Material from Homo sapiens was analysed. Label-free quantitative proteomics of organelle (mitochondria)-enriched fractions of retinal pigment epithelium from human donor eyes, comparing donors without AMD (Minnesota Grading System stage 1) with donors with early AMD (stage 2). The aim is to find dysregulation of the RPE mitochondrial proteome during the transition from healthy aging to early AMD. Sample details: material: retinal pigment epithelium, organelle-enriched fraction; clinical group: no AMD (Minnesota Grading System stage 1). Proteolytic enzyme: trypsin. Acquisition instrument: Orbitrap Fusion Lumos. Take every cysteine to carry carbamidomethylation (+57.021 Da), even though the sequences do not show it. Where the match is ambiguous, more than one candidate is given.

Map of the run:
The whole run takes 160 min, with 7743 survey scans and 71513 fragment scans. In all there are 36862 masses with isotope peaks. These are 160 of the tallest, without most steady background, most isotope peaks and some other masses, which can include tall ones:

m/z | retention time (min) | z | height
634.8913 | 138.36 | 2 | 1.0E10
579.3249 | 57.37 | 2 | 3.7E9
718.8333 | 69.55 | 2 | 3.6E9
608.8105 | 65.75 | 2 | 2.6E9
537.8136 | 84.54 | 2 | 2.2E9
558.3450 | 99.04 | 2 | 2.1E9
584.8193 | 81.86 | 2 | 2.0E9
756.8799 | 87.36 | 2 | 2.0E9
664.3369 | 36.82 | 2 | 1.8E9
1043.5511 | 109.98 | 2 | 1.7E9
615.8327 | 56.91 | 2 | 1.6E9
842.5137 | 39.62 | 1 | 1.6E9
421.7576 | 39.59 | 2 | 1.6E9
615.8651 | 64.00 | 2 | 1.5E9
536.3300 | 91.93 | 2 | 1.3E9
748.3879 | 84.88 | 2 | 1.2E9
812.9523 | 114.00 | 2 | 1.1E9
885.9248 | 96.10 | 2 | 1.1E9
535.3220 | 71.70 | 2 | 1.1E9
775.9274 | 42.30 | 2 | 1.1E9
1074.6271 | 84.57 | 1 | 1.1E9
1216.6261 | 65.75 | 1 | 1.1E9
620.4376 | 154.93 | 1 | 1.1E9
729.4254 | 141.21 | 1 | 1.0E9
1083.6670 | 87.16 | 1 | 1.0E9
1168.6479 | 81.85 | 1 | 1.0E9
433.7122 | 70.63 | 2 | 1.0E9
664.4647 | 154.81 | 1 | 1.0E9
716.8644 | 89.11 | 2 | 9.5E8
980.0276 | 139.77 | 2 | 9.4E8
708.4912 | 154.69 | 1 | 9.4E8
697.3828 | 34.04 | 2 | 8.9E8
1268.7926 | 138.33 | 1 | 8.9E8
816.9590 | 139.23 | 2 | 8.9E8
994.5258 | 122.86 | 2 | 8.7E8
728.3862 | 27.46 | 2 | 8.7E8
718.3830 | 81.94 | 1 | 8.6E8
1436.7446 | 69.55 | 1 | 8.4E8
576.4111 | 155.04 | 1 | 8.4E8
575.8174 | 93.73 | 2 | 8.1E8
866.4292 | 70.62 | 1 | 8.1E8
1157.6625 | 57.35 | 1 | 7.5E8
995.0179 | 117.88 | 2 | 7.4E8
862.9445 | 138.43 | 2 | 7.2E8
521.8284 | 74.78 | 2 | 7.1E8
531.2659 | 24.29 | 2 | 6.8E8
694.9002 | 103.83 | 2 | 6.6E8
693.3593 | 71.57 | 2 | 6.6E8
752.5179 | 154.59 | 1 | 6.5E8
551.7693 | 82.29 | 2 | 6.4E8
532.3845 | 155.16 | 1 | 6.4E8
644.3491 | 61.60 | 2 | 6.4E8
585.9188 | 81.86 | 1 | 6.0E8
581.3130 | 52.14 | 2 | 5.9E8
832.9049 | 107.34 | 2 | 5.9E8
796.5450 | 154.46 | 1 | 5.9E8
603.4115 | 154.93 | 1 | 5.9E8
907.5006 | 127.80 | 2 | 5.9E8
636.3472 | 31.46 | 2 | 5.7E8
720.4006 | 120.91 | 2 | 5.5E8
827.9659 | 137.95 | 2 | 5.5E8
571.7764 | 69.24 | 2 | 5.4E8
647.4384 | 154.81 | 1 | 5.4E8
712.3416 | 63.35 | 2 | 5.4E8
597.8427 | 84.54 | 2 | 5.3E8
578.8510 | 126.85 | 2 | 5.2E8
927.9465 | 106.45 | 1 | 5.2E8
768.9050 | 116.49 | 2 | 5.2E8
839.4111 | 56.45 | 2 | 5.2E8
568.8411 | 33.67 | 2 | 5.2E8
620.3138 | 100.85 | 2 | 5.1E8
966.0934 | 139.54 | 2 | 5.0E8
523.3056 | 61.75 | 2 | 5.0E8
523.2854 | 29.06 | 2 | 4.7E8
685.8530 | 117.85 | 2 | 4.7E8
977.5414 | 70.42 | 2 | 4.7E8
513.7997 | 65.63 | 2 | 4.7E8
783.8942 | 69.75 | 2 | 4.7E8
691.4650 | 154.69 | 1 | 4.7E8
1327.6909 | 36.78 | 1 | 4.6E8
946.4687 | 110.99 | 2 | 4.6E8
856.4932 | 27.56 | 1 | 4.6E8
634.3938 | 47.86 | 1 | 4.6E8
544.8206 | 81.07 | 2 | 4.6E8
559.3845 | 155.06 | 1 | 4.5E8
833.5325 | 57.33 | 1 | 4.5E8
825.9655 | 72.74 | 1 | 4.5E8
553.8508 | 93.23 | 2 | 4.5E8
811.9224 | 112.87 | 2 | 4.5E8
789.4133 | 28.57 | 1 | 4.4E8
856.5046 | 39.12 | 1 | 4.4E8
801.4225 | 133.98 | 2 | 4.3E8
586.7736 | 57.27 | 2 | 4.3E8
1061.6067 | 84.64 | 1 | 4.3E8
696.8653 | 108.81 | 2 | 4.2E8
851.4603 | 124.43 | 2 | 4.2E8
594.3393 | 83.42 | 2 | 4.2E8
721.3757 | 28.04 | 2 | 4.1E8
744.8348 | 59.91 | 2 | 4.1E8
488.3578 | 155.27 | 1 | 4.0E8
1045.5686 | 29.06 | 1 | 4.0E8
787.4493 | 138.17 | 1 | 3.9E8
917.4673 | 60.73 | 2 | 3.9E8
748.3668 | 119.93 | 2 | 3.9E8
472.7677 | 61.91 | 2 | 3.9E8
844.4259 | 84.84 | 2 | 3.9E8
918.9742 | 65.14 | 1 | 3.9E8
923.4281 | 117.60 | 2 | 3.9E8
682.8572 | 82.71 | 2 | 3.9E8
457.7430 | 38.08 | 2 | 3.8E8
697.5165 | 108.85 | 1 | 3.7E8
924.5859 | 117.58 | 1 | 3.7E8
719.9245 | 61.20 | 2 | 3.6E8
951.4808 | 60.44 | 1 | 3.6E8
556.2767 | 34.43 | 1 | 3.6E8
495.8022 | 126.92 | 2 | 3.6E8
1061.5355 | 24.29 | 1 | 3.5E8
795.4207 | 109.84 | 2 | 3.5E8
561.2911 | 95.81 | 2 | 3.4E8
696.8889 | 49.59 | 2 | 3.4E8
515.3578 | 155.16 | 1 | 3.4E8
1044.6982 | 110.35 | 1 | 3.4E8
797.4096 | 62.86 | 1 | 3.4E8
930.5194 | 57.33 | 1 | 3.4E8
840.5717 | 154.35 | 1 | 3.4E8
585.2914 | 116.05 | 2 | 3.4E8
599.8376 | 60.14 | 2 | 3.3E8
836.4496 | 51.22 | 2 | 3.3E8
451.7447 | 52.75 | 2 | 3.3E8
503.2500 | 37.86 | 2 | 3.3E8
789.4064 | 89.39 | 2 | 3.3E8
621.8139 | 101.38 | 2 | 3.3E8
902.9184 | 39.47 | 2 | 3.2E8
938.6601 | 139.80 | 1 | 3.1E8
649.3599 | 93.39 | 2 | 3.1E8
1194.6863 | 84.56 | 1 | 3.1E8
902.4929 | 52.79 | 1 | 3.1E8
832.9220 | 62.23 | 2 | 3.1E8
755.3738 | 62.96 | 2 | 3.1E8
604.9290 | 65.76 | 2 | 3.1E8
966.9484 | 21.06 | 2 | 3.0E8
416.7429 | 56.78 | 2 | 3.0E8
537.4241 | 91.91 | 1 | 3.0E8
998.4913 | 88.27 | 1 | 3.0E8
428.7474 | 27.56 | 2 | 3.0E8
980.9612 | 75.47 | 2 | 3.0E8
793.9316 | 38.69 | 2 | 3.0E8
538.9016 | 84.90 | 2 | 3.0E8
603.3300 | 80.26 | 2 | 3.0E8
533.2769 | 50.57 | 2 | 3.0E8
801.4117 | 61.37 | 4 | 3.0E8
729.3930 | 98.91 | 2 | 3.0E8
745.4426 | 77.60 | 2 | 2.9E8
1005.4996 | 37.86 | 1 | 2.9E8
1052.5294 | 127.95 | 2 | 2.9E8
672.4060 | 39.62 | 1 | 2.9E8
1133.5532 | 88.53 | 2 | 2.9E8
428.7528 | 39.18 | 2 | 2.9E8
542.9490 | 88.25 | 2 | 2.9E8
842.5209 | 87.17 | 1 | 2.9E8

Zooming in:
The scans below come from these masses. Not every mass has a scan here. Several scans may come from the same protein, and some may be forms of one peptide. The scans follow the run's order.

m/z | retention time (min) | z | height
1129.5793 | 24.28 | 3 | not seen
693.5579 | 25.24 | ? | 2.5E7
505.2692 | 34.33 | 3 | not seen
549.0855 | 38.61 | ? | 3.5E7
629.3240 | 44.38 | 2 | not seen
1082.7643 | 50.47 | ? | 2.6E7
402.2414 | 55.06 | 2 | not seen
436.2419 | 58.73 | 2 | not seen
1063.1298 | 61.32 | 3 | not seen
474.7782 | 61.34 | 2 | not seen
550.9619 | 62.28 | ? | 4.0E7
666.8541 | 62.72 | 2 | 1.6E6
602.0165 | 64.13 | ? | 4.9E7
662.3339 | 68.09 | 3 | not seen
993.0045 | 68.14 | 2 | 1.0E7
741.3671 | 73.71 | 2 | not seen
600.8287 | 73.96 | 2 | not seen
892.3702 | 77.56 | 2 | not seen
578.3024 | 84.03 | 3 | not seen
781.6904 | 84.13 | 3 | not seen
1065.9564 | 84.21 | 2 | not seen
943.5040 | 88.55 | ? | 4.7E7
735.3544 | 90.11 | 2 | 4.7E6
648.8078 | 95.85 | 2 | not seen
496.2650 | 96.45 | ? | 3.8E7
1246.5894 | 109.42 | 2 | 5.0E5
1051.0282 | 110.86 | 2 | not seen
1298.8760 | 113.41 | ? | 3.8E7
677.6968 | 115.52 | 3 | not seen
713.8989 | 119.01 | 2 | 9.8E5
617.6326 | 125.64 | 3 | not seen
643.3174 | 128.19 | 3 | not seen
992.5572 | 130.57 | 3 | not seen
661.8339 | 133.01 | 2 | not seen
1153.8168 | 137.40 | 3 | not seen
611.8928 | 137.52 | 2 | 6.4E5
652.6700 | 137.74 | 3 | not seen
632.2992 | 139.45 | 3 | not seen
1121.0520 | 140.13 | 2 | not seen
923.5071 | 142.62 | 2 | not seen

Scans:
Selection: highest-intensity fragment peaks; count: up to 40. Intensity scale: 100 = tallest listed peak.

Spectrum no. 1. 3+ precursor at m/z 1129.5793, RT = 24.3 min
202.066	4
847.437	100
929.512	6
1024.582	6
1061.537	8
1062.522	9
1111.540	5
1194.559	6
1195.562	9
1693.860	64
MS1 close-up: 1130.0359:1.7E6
Peptide: ALVM[Oxidation]YSNLDLKTQEAYEMAVRGLIRPM[Oxidation]NK (speculative, 25%) / ALVM[Oxidation]YSNLDLKTQEAYEM[Oxidation]AVRGLIRPMNK (speculative, 25%) / ALVMYSNLDLKTQEAYEM[Oxidation]AVRGLIRPM[Oxidation]NK (speculative, 10%)
Same sequence; the site is what is uncertain.
Identified fragments for the first candidate: 847.437: b15^2 | 1693.860: b15

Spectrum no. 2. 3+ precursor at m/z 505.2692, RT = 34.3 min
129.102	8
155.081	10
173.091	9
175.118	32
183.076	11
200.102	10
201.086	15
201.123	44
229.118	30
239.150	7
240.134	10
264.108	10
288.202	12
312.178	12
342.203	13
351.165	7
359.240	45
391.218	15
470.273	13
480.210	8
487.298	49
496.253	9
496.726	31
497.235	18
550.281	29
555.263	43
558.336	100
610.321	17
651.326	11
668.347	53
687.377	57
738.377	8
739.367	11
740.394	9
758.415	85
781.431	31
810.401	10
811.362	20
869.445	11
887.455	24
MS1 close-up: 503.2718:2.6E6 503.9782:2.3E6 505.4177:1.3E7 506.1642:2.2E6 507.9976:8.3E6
Peptide: QKEQLEAEAQALR (firm, 99%)
Identified fragments: 173.091: internal-EA-28 | 175.118: y1 | 183.076: internal-EA-18 | 200.102: internal-AQ | 201.086: internal-EA | 239.150: b2-18 | 240.134: b2-17 | 288.202: y2 | 359.240: y3 | 470.273: y4-17 | 487.298: y4 | 496.253: b4-18 | 497.235: b4-17 | 558.336: y5 | 610.321: b5-17 | 687.377: y6 | 738.377: b6-18 | 739.367: b6-17 | 758.415: y7 | 810.401: b7-17 | 869.445: y8-18 | 887.455: y8

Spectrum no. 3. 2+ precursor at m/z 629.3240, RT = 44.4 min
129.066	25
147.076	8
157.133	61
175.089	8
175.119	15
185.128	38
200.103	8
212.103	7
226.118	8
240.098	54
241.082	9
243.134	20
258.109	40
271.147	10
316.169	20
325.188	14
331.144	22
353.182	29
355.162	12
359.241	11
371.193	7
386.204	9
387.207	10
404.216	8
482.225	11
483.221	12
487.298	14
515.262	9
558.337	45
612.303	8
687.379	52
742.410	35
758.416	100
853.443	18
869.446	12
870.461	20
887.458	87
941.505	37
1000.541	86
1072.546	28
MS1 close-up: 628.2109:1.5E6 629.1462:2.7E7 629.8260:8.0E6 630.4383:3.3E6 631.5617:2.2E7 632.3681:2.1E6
Compared with scan 2, this peptide measures about 256.15 Da lighter. Shared peaks include scan 2's y1, y3, y4, y5, y6, y7 and y8.
Peptide: EQLEAEAQALR (firm, 99%)
Identified fragments: 175.119: y1 | 200.103: internal-AQ | 240.098: b2-18 | 241.082: b2-17 | 243.134: internal-LE | 258.109: b2 | 353.182: b3-18 | 359.241: y3 | 371.193: b3 | 482.225: b4-18 | 487.298: y4 | 558.337: y5 | 687.379: y6 | 758.416: y7 | 869.446: y8-18 | 887.458: y8 | 1000.541: y9
Probable second peptide in the scan: AIMAQLPQEQK/2 at m/z 628.84, with 185.128: b2 | 316.169: b3 | 387.207: b4 | 404.216: y3 | 515.262: b5 | 742.410: y6 | 941.505: y8 | 1072.546: y9

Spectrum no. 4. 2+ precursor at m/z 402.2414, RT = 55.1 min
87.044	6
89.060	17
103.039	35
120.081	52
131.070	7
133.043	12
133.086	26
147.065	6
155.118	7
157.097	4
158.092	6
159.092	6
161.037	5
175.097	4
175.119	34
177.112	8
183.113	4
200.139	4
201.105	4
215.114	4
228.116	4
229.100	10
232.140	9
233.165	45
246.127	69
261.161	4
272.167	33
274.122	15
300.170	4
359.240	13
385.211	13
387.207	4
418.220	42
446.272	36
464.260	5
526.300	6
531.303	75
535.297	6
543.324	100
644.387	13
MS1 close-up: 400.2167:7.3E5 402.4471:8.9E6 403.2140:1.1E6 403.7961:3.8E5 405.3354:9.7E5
Peptide: FLPSLAR (good, 95%)
Identified fragments: 120.081: imm(F) | 158.092: y1-17 | 175.119: y1 | 233.165: a2 | 261.161: b2 | 272.167: y5^2 | 359.240: y3 | 446.272: y4 | 526.300: y5-17 | 543.324: y5

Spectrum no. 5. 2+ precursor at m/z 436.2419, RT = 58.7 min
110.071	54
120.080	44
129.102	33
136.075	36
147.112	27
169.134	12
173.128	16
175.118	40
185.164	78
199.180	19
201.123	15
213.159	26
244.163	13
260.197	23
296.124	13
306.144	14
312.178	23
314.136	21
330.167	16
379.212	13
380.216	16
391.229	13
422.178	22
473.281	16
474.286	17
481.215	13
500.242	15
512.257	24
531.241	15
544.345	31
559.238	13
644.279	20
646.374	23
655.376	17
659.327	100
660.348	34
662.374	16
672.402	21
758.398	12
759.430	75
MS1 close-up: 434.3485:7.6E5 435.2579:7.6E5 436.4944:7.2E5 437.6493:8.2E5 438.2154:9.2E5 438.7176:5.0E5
Peptide: LVFAEHR (good, 95%)
Identified fragments: 110.071: imm(H) | 120.080: imm(F) | 175.118: y1 | 185.164: a2 | 213.159: b2 | 312.178: y2 | 330.167: y5^2 | 512.257: y4 | 659.327: y5 | 758.398: y6

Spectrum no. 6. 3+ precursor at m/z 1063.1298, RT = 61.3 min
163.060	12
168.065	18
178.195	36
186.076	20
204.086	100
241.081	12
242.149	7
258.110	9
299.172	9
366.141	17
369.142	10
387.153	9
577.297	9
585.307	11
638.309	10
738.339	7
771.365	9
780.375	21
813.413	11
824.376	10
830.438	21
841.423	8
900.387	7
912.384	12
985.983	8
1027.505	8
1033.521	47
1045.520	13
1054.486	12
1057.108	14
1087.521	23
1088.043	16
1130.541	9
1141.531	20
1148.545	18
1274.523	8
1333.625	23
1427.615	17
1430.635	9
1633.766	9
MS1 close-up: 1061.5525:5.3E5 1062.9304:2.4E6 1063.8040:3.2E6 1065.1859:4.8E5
Peptide: LQGLENWGQDPGVSAN[Glycan:HexNAc2Hex5]ASK (good, 90%)
Identified fragments: 168.065: HexNAc-2H2O | 186.076: HexNAc-H2O | 204.086: HexNAc | 242.149: b2 | 299.172: b3 | 366.141: HexHexNAc | 577.297: y6 | 638.309: b6-17 | 813.413: y9-17 | 830.438: y9 | 841.423: b7 | 985.983: Y0^2 | 1087.521: Y1^2 | 1130.541: y12 | 1141.531: b10

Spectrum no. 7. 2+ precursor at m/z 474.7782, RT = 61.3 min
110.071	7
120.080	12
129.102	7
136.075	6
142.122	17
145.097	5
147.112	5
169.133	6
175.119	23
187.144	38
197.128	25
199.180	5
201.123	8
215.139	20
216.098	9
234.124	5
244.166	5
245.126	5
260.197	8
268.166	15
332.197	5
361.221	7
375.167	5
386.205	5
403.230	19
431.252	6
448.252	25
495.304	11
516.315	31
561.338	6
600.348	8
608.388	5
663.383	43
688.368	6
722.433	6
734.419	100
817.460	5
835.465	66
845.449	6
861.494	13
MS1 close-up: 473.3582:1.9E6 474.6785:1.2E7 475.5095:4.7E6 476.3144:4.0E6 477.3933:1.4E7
Peptide: ITAFIVER (firm, 99%)
Identified fragments: 120.080: imm(F) | 175.119: y1 | 187.144: a2 | 197.128: b2-18 | 215.139: b2 | 268.166: b3-18 | 332.197: y5^2 | 386.205: y3-17 | 403.230: y3 | 516.315: y4 | 663.383: y5 | 734.419: y6 | 817.460: y7-18 | 835.465: y7

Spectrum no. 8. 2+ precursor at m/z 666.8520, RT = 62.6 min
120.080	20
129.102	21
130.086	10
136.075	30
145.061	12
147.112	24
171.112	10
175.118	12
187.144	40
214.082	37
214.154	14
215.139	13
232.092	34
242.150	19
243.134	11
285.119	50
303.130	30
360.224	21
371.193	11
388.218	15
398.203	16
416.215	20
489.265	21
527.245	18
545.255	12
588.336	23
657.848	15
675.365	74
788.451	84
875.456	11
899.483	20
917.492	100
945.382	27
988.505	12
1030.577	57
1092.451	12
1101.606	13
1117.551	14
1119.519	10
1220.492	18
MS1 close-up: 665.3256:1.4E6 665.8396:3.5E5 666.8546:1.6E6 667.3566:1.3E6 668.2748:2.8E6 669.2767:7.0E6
Peptide: SGSALELSVENVK (firm, 99%)
Identified fragments: 129.102: y1-18 | 130.086: y1-17 | 145.061: b2 | 147.112: y1 | 214.082: b3-18 | 215.139: internal-LE-28 | 232.092: b3 | 243.134: internal-LE | 285.119: b4-18 | 303.130: b4 | 360.224: y3 | 388.218: a5 | 398.203: b5-18 | 416.215: b5 | 489.265: y4 | 527.245: b6-18 | 545.255: b6 | 588.336: y5 | 657.848: precursor-18^2 | 675.365: y6 | 788.451: y7 | 899.483: y8-18 | 917.492: y8 | 1030.577: y9 | 1101.606: y10

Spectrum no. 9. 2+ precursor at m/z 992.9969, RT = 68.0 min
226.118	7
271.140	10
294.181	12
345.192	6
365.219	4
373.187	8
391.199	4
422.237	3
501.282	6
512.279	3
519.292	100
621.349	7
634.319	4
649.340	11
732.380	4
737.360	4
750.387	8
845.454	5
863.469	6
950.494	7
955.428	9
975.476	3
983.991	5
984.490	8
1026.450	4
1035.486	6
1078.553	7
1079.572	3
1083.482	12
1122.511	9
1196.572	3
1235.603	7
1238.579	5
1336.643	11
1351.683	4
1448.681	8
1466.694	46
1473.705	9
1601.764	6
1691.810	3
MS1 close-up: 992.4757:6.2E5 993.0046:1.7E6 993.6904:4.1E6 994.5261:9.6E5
Peptide: AAQIGAHTLSGACLDPGAFK (firm, 99%)
Identified fragments: 226.118: internal-PGA | 271.140: b3 | 294.181: y2 | 365.219: y3 | 373.187: internal-PGAF | 422.237: y4 | 512.279: b6 | 519.292: y5 | 634.319: y6 | 649.340: b7 | 732.380: b8-18 | 737.360: y14^2 | 750.387: b8 | 845.454: b9-18 | 863.469: b9 | 950.494: b10 | 983.991: precursor-18^2 | 984.490: precursor-17^2 | 1035.486: y10 | 1078.553: b12 | 1122.511: y11 | 1235.603: y12 | 1238.579: b13 | 1336.643: y13 | 1351.683: b14 | 1448.681: b15-18 | 1466.694: b15 | 1473.705: y14 | 1601.764: y16 | 1691.810: b18

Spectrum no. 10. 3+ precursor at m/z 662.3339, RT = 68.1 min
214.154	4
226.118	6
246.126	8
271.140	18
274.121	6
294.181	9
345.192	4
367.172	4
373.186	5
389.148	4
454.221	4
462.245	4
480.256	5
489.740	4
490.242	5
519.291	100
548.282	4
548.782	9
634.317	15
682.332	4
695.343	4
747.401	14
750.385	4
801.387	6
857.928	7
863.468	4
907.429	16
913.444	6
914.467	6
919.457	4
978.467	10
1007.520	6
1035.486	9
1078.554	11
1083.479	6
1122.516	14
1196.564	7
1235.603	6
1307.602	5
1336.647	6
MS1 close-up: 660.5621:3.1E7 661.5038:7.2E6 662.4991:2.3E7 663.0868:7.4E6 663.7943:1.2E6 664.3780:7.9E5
Same neutral mass as scan 9, in a different charge state and at about the same time. Shared peaks include that scan's b12, y2, y5, y6, y10, y11, y12 and y13.
Peptide: AAQIGAHTLSGACLDPGAFK (firm, 99%)
Identified fragments: 226.118: internal-PGA | 246.126: internal-CL-28 | 271.140: b3 | 274.121: internal-CL | 294.181: y2 | 367.172: internal-GAHT | 373.186: internal-PGAF | 389.148: internal-CLD | 454.221: y8^2 | 489.740: y9^2 | 490.242: y9^2+i | 519.291: y5 | 634.317: y6 | 747.401: y7 | 750.385: b8 | 801.387: y16^2 | 857.928: y17^2 | 863.468: b9 | 907.429: y8 | 913.444: y18-17^2 | 978.467: y9 | 1007.520: b11 | 1035.486: y10 | 1078.554: b12 | 1122.516: y11 | 1235.603: y12 | 1336.647: y13

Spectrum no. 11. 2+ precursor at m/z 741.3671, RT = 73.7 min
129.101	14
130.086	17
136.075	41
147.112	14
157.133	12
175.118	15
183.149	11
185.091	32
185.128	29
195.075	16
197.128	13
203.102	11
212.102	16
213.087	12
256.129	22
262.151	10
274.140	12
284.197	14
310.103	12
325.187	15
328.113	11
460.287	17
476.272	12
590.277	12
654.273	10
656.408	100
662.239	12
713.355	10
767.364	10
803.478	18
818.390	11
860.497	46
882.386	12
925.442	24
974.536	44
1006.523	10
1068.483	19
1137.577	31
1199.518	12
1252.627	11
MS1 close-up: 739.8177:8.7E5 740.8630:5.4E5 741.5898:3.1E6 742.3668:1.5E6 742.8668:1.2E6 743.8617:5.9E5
Peptide: TTAAM[Dioxidation]WALQTVEK (tentative, 50%) / TTAAMW[Dioxidation]ALQTVEK (speculative, 35%)
Same sequence; the site is what is uncertain.
Identified fragments for the first candidate: 129.101: y1-18 | 130.086: y1-17 | 147.112: y1 | 185.091: b2-18 | 203.102: b2 | 256.129: b3-18 | 274.140: b3 | 476.272: y4 | 974.536: y8 | 1137.577: y9

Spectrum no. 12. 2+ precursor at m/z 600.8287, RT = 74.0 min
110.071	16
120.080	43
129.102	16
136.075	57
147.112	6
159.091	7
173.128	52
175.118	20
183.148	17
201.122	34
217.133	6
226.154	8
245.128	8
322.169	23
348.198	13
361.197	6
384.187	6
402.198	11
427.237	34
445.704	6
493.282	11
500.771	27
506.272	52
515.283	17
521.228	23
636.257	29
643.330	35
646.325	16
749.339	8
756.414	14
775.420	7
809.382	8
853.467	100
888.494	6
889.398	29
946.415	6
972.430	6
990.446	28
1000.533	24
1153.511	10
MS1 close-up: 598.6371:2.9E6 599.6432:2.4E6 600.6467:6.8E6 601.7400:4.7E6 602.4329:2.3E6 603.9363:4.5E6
Peptide: SIFPIHPSFR (firm, 99%)
Identified fragments: 110.071: imm(H) | 120.080: imm(F) | 173.128: a2 | 175.118: y1 | 201.122: b2 | 217.133: internal-FP-28 | 245.128: internal-FP | 322.169: y5^2 | 427.237: y7^2 | 500.771: y8^2 | 506.272: y4 | 643.330: y5 | 756.414: y6 | 853.467: y7 | 1000.533: y8

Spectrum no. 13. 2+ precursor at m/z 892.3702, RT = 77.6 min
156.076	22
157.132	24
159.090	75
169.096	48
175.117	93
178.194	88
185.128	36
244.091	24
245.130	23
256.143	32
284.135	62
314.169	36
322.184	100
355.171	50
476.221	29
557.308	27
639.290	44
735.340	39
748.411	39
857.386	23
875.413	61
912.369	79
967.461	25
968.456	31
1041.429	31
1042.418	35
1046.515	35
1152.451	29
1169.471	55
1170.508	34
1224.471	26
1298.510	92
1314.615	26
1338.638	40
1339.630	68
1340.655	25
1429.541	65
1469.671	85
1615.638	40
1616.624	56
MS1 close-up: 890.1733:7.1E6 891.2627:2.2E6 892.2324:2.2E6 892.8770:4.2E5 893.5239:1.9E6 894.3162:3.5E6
Peptide: APWMEQEGSEYWDR (firm, 99%)
Identified fragments: 159.090: imm(W) | 169.096: b2 | 175.117: y1 | 355.171: b3 | 476.221: y3 | 639.290: y4 | 912.369: y7 | 1041.429: y8 | 1152.451: y9-17 | 1169.471: y9 | 1298.510: y10 | 1429.541: y11 | 1615.638: y12

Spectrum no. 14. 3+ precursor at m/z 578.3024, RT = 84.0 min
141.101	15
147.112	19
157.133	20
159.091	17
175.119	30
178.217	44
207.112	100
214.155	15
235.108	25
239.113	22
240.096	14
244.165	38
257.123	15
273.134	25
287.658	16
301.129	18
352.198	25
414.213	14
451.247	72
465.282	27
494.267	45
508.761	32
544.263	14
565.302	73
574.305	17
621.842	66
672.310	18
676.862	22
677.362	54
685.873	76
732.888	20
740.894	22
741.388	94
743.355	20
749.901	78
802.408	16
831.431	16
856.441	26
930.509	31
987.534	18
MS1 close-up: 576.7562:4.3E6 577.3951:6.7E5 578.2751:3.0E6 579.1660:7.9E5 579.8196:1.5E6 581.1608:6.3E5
Peptide: AYQQILDVLDENRR (firm, 99%)
Identified fragments: 175.119: y1 | 207.112: a2 | 235.108: b2 | 257.123: internal-QQ | 287.658: y4^2 | 451.247: y7^2 | 508.761: y8^2 | 565.302: y9^2 | 574.305: y4 | 621.842: y10^2 | 672.310: y5-17 | 676.862: y11-18^2 | 677.362: y11-17^2 | 685.873: y11^2 | 740.894: y12-18^2 | 741.388: y12-17^2 | 749.901: y12^2 | 802.408: y6 | 831.431: y13^2

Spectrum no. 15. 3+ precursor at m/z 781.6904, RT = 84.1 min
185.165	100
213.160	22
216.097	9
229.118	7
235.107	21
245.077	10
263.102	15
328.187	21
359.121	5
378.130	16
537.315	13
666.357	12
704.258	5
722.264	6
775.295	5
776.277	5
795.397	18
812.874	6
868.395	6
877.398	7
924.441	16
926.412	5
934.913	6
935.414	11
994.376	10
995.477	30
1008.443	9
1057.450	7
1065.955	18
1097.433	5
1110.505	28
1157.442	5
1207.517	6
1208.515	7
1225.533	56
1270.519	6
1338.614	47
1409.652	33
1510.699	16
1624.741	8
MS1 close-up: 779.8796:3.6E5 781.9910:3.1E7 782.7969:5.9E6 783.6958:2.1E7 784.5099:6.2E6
Peptide: VIDFDENTALDDAEEESFRK (firm, 99%)
Identified fragments: 185.165: a2 | 213.160: b2 | 216.097: internal-NT | 229.118: internal-ID | 235.107: internal-SF | 245.077: internal-DE | 263.102: internal-DF | 328.187: b3 | 359.121: internal-DEN | 378.130: internal-DFD | 537.315: y4 | 666.357: y5 | 795.397: y6 | 812.874: y14^2 | 868.395: y15-18^2 | 877.398: y15^2 | 924.441: y7 | 934.913: y16^2 | 935.414: y16^2+i | 995.477: y8 | 1008.443: y17^2 | 1057.450: y18-17^2 | 1065.955: y18^2 | 1110.505: y9 | 1207.517: y10-18 | 1208.515: y10-17 | 1225.533: y10 | 1338.614: y11 | 1409.652: y12 | 1510.699: y13 | 1624.741: y14

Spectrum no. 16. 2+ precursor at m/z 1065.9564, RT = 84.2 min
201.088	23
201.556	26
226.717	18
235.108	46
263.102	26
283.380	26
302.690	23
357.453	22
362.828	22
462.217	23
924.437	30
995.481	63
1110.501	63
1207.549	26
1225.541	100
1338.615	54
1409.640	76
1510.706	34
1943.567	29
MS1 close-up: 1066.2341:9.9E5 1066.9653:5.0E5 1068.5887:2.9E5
Relative to scan 15, the neutral mass is about 212.15 Da lighter. Shared peaks include that scan's y7, y8, y9, y10, y11, y12 and y13.
Peptide: DFDENTALDDAEEESFRK (good, 90%)
Identified fragments: 201.088: internal-AE | 235.108: a2 | 263.102: b2 | 924.437: y7 | 995.481: y8 | 1110.501: y9 | 1225.541: y10 | 1338.615: y11 | 1409.640: y12 | 1510.706: y13

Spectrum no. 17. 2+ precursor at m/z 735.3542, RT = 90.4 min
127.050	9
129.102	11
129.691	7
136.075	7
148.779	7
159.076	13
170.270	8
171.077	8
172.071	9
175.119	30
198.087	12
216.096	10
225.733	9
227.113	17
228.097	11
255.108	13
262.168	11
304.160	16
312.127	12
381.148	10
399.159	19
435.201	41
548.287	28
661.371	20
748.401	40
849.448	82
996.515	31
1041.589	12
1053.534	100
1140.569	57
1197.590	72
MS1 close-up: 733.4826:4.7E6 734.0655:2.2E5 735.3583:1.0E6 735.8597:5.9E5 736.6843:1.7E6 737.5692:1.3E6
Peptide: no peptide assigned

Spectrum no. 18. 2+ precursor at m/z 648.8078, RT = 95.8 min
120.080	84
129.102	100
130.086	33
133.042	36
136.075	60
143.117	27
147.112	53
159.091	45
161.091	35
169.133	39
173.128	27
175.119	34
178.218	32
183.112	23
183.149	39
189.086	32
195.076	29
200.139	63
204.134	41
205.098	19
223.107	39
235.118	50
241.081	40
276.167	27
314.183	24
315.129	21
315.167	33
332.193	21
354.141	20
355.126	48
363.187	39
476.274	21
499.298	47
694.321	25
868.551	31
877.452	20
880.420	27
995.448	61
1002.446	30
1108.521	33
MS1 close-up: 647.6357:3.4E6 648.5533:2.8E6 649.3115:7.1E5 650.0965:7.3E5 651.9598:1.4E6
Peptide: TSLDW[Dioxidation]WITDK (tentative, 45%) / TSLDWW[Dioxidation]ITDK (tentative, 45%)
Same sequence; the site is what is uncertain.
Identified fragments for the first candidate: 129.102: y1-18 | 130.086: y1-17 | 147.112: y1 | 159.091: imm(W) | 161.091: a2 | 189.086: b2 | 363.187: y3 | 476.274: y4 | 880.420: y6 | 995.448: y7 | 1108.521: y8

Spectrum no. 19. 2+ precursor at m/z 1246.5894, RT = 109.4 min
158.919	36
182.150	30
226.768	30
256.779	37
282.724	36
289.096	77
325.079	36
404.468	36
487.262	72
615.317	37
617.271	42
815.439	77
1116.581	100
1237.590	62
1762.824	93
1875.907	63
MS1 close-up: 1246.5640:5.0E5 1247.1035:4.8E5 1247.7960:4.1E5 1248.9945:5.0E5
Peptide: SQCQLIDSSEDLGMISIQGPASR (good, 90%)
Identified fragments: 289.096: internal-QC | 487.262: y5 | 615.317: y6 | 617.271: b5 | 815.439: y8 | 1116.581: y11 | 1237.590: precursor-18^2 | 1762.824: y17 | 1875.907: y18

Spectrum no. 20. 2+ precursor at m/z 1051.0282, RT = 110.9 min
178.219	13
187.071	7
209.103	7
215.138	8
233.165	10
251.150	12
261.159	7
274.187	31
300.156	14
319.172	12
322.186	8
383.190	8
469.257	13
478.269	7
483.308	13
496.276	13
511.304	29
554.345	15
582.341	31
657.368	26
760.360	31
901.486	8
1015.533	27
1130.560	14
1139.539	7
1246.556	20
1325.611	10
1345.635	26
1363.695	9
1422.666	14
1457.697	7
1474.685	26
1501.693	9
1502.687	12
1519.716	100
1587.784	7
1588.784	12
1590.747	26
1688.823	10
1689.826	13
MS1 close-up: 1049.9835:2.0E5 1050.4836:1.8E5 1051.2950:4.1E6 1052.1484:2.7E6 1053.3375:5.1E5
Peptide: EGIITIESQDGGPFPQLGSR (firm, 99%)
Identified fragments: 187.071: b2 | 300.156: b3 | 319.172: y3 | 496.276: b5-18 | 657.368: y6 | 901.486: y8 | 1015.533: y10 | 1130.560: y11 | 1474.685: y14 | 1587.784: y15 | 1588.784: y15+i | 1688.823: y16 | 1689.826: y16+i

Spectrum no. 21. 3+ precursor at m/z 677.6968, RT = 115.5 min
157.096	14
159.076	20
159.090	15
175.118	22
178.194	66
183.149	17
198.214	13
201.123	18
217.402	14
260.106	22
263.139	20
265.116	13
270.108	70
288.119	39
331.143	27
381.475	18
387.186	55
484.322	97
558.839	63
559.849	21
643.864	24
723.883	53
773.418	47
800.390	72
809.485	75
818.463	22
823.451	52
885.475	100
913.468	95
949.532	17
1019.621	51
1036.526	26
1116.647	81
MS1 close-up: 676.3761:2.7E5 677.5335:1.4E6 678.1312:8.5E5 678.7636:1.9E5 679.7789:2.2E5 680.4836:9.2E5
Peptide: GTEVVVCAVNALAHHVLNK (good, 90%)
Identified fragments: 159.076: b2 | 270.108: b3-18 | 288.119: b3 | 331.143: internal-VCA | 387.186: b4 | 643.864: y12^2 | 723.883: y13^2 | 773.418: y14^2 | 818.463: y7

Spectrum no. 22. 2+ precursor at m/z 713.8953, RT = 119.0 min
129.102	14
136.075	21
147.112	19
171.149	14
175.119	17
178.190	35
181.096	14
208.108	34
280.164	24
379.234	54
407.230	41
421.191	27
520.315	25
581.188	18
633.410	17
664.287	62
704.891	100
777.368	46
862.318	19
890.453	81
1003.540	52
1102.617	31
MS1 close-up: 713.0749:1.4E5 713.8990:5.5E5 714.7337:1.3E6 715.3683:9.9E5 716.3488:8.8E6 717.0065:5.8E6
Peptide: QPVVILLGWGGCK (firm, 99%)
Identified fragments: 129.102: y1-18 | 147.112: y1 | 208.108: b2-18 | 407.230: b4-17 | 421.191: y4 | 520.315: b5-17 | 664.287: y6 | 704.891: precursor-18^2 | 777.368: y7 | 890.453: y8 | 1003.540: y9 | 1102.617: y10

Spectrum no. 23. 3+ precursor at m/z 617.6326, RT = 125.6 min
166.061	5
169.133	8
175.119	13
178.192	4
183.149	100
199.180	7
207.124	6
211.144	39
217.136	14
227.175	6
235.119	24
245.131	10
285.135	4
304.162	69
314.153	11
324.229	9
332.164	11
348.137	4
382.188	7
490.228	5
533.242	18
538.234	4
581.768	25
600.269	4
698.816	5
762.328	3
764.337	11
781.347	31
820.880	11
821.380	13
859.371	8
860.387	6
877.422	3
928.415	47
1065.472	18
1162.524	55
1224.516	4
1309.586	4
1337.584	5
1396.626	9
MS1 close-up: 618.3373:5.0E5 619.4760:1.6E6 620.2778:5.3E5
Peptide: PIIMSFPHFYQADER (firm, 99%)
Identified fragments: 175.119: y1 | 183.149: a2 | 199.180: internal-II-28 | 207.124: internal-PH-28 | 211.144: b2 | 217.136: internal-IM-28 | 227.175: internal-II | 235.119: internal-PH | 245.131: internal-IM | 285.135: internal-HF | 304.162: y2 | 314.153: internal-IMS-18 | 324.229: b3 | 332.164: internal-IMS | 382.188: internal-FPH | 490.228: y4 | 533.242: y8^2 | 581.768: y9^2 | 600.269: y5-18 | 698.816: y11^2 | 764.337: y12^2 | 781.347: y6 | 820.880: y13^2 | 821.380: y13^2+i | 877.422: y14^2 | 928.415: y7 | 1065.472: y8 | 1162.524: y9 | 1309.586: y10 | 1396.626: y11

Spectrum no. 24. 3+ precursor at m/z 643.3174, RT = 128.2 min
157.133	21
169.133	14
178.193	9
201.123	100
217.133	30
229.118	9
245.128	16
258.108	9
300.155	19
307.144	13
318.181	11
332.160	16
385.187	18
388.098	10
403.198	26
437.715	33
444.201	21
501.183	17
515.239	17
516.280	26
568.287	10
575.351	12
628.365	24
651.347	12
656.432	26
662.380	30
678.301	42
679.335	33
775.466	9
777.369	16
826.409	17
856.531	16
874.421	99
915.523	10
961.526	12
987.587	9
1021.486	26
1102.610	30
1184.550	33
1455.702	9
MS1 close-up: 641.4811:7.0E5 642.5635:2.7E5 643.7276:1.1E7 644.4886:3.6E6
Peptide: DIPFSAIYFPVYAHCK (firm, 99%)
Identified fragments: 201.123: a2 | 217.133: internal-PF-28 | 229.118: b2 | 245.128: internal-PF | 307.144: y2 | 332.160: internal-PFS | 403.198: internal-PFSA | 437.715: y7^2 | 444.201: y3 | 515.239: y4 | 516.280: internal-PFSAI | 568.287: internal-PVYAH | 678.301: y5 | 777.369: y6 | 874.421: y7 | 1021.486: y8 | 1184.550: y9 | 1455.702: y12
Probable second peptide in the scan: IIQEQDAGLDALSSIISR/3 at m/z 643.68, with 575.351: y5 | 662.380: y6 | 775.466: y7 | 961.526: y9

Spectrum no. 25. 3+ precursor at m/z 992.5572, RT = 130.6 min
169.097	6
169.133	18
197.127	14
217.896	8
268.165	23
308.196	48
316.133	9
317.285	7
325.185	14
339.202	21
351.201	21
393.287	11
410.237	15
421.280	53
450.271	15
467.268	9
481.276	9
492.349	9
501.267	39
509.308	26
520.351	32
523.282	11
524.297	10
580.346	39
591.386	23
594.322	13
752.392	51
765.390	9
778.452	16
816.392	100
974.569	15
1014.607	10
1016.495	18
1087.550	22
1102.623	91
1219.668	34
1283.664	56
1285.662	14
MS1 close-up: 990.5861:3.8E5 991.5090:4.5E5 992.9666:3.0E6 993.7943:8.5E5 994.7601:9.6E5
Peptide: APAVAVAPTPVQPPIIVAPVATVPAM[Oxidation]PQEK (good, 90%)
Identified fragments: 169.097: b2 | 169.133: internal-PV-28 | 197.127: internal-PV | 268.165: internal-PAV | 308.196: internal-PPI | 316.133: internal-PAM[Oxidation] | 325.185: internal-PVQ | 339.202: b4 | 410.237: b5 | 421.280: internal-PPII | 501.267: y4 | 509.308: b6 | 520.351: internal-PPIIV | 580.346: b7 | 591.386: internal-PPIIVA | 752.392: y7-64 | 778.452: b9 | 816.392: y7 | 974.569: b11 | 1087.550: y10 | 1102.623: b12 | 1219.668: y12-64 | 1283.664: y12

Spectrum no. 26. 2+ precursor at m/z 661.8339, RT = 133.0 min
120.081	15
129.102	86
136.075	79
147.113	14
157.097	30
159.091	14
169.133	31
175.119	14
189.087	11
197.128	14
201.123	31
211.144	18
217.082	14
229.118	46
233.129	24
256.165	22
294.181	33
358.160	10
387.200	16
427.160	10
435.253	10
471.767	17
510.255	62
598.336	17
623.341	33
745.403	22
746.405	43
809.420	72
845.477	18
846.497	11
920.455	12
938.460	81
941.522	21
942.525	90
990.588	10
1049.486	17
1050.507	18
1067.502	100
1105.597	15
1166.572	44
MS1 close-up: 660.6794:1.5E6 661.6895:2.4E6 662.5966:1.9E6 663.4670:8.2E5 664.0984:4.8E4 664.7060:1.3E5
Peptide: GVVEEWLSEFK (firm, 99%)
Identified fragments: 120.081: imm(F) | 129.102: a2 | 147.113: y1 | 157.097: b2 | 159.091: imm(W) | 189.087: internal-SE-28 | 201.123: internal-LS | 217.082: internal-SE | 229.118: internal-VE | 256.165: b3 | 294.181: y2 | 358.160: internal-VEE | 387.200: internal-WLS | 510.255: y4 | 623.341: y5 | 809.420: y6 | 920.455: y7-18 | 938.460: y7 | 1049.486: y8-18 | 1067.502: y8 | 1166.572: y9

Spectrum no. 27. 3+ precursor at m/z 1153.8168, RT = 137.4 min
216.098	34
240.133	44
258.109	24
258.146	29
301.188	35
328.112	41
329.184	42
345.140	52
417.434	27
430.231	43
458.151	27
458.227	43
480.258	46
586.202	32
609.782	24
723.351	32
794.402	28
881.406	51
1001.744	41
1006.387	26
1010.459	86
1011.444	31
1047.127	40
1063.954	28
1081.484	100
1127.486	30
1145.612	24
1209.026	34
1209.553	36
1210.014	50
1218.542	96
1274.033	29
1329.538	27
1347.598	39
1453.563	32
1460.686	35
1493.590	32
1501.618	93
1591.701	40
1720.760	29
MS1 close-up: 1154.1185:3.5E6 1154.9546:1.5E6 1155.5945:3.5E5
Peptide: LSGAEPDDEEYQEFEEMLEHAESAQDFASR (firm, 99%)
Identified fragments: 216.098: internal-SGA | 240.133: b3-18 | 258.109: internal-QE | 258.146: b3 | 301.188: a4 | 329.184: b4 | 345.140: internal-SGAE | 430.231: a5 | 458.227: b5 | 480.258: y4 | 586.202: internal-PDDEE | 609.782: y11^2 | 723.351: y6 | 881.406: y8 | 1010.459: y9 | 1081.484: y10 | 1127.486: y19^2 | 1209.026: y20^2 | 1218.542: y11 | 1329.538: y22-17^2 | 1347.598: y12 | 1460.686: y13 | 1501.618: y25^2 | 1591.701: y14 | 1720.760: y15

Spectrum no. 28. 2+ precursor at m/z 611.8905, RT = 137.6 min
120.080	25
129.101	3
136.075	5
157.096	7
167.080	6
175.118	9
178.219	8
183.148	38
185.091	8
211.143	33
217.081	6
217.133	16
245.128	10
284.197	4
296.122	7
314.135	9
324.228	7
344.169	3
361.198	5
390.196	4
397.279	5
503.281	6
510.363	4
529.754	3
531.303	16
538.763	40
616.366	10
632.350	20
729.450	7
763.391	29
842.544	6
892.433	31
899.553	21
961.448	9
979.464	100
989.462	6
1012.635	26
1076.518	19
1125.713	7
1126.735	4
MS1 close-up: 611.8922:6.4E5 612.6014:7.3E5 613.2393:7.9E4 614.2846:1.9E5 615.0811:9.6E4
Peptide: unknown

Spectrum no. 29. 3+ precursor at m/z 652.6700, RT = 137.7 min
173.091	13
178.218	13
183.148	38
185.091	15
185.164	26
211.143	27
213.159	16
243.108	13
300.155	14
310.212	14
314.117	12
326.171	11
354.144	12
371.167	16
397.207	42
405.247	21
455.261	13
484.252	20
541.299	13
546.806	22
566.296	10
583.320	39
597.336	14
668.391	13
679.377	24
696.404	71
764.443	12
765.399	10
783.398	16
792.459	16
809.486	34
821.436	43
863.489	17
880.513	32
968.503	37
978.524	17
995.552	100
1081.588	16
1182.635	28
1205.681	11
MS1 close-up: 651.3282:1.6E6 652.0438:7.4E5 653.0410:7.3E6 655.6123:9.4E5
Peptide: EAMTDIITLFGLSSN[Deamidated]SKK (fair, 80%)
Identified fragments: 173.091: a2 | 314.117: b3-18 | 326.171: y6^2 | 541.299: y10^2 | 821.436: y8 | 968.503: y9 | 1081.588: y10 | 1182.635: y11

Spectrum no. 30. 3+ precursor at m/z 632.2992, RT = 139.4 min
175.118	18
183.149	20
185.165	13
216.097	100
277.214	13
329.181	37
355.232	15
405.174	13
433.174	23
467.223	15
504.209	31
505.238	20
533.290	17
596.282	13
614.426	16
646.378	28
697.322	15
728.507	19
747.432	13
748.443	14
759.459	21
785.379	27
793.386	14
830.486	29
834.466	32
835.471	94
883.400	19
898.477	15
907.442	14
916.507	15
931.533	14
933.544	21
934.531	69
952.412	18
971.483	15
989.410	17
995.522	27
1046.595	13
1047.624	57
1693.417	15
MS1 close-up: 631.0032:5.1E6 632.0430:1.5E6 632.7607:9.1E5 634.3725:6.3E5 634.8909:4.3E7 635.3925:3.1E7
Peptide: EFFQQIIEYTEEYR (good, 90%)
Identified fragments: 175.118: y1 | 467.223: y3 | 793.386: b6 | 989.410: y7

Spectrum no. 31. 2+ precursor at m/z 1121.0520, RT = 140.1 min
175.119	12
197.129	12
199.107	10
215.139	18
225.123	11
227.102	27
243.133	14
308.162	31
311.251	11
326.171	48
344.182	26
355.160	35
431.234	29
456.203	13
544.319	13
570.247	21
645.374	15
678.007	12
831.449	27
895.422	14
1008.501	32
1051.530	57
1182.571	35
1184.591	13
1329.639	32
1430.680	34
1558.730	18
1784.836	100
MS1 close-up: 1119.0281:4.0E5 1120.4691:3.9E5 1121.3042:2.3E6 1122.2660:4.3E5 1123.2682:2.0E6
Peptide: ELTLPEQTFMGYWTIGQAR (firm, 99%)
Identified fragments: 175.119: y1 | 199.107: internal-PE-28 | 215.139: a2 | 225.123: b2-18 | 227.102: internal-PE | 243.133: b2 | 326.171: b3-18 | 344.182: b3 | 355.160: internal-PEQ | 431.234: y4 | 544.319: y5 | 645.374: y6 | 831.449: y7 | 1051.530: y9 | 1182.571: y10 | 1329.639: y11 | 1430.680: y12 | 1558.730: y13 | 1784.836: y15

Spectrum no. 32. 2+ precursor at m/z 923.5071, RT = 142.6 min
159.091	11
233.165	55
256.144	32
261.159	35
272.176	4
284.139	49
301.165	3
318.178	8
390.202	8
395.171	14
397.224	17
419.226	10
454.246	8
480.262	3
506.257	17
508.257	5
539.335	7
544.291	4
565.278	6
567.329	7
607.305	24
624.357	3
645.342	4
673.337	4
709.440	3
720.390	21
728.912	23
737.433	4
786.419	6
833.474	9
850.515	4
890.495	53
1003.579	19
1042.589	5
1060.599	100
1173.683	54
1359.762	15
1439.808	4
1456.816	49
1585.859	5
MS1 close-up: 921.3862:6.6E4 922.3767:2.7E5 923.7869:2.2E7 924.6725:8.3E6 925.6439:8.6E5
Peptide: FLEPWLGLGLLTSTGNK (firm, 99%)
Identified fragments: 159.091: imm(W) | 233.165: a2 | 256.144: internal-PW-28 | 261.159: b2 | 284.139: internal-PW | 318.178: y3 | 390.202: b3 | 397.224: internal-PWL | 419.226: y4 | 454.246: internal-PWLG | 506.257: y5 | 567.329: internal-PWLGL | 607.305: y6 | 645.342: a5 | 673.337: b5 | 720.390: y7 | 728.912: y14^2 | 786.419: b6 | 833.474: y8 | 890.495: y9 | 1003.579: y10 | 1042.589: y11-18 | 1060.599: y11 | 1173.683: y12 | 1359.762: y13 | 1456.816: y14 | 1585.859: b15

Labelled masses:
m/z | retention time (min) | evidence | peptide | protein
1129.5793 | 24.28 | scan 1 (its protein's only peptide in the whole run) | ALVM[Oxidation]YSNLDLKTQEAYEMAVRGLIRPM[Oxidation]NK (only a guess) | TRUB2, if the peptide is right (rests on one peptide)
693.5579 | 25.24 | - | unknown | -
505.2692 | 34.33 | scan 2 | QKEQLEAEAQALR | PBXIP1
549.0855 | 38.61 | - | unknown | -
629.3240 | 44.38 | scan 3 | EQLEAEAQALR | PBXIP1
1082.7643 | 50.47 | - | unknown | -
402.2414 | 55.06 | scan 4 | FLPSLAR | VWA8
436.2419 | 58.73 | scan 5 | LVFAEHR | DPP7 (or a close relative)
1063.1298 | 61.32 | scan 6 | LQGLENWGQDPGVSAN[Glycan:HexNAc2Hex5]ASK | PBXIP1
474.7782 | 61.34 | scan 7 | ITAFIVER | ACAD9
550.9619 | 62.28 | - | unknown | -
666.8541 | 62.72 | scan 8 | SGSALELSVENVK | PPM1B
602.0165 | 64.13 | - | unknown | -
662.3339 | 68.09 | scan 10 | AAQIGAHTLSGACLDPGAFK | ETFDH
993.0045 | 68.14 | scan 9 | AAQIGAHTLSGACLDPGAFK | ETFDH
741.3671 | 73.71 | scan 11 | TTAAM[Dioxidation]WALQTVEK (site uncertain) | TMEM205
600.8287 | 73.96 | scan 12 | SIFPIHPSFR | VWA8
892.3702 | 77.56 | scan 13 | APWMEQEGSEYWDR | HLA-E
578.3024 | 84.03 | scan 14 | AYQQILDVLDENRR | MFF
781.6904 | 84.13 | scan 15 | VIDFDENTALDDAEEESFRK | RCN2
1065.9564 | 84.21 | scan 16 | DFDENTALDDAEEESFRK | RCN2
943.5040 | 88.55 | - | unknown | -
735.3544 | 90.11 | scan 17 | unknown | -
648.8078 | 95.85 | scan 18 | TSLDW[Dioxidation]WITDK (site uncertain) | SCARB2
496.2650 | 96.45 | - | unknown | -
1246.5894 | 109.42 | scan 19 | SQCQLIDSSEDLGMISIQGPASR | SARDH
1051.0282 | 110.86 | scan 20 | EGIITIESQDGGPFPQLGSR | ITGB4
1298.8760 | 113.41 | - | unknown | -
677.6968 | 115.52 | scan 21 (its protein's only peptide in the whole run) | GTEVVVCAVNALAHHVLNK | ENOSF1 (rests on one peptide)
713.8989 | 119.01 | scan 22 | QPVVILLGWGGCK | TMEM53
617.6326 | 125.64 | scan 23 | PIIMSFPHFYQADER | SCARB2
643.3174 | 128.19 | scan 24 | DIPFSAIYFPVYAHCK | SLC25A12
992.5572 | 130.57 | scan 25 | APAVAVAPTPVQPPIIVAPVATVPAM[Oxidation]PQEK | RRBP1
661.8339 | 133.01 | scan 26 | GVVEEWLSEFK | HYCC1
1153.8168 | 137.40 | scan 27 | LSGAEPDDEEYQEFEEMLEHAESAQDFASR | VMP1
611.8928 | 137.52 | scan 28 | unknown | -
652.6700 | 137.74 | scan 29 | EAMTDIITLFGLSSN[Deamidated]SKK (uncertain) | CPT1A, if the peptide is right
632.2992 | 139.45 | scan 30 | EFFQQIIEYTEEYR | CYP4V2
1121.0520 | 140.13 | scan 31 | ELTLPEQTFMGYWTIGQAR | VWA8
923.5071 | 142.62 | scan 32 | FLEPWLGLGLLTSTGNK | CYP4V2

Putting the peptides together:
- Scans 2, 3 and 6: 3 peptides of Pre-B-cell leukemia transcription factor-interacting protein 1 (PBXIP1, Q96AQ6). These scans cover residues 383-395 and 440-458 of its 731 residues.
- Scans 4, 12 and 31: 3 peptides of von Willebrand factor A domain-containing protein 8 (VWA8, A3KMH1). These scans cover residues 568-577, 689-695 and 1039-1057 of its 1905 residues.
- Scans 15 and 16: 2 peptides of Reticulocalbin-2 (RCN2, Q14257). These scans cover residues 130-149 of its 317 residues.
- Scans 18 and 23: 2 peptides of Lysosome membrane protein 2 (SCARB2, Q14108). These scans cover residues 235-244 and 334-348 of its 478 residues.
- Scans 30 and 32: 2 peptides of Cytochrome P450 4V2 (CYP4V2, Q6ZWL3). These scans cover residues 72-85 and 126-142 of its 525 residues.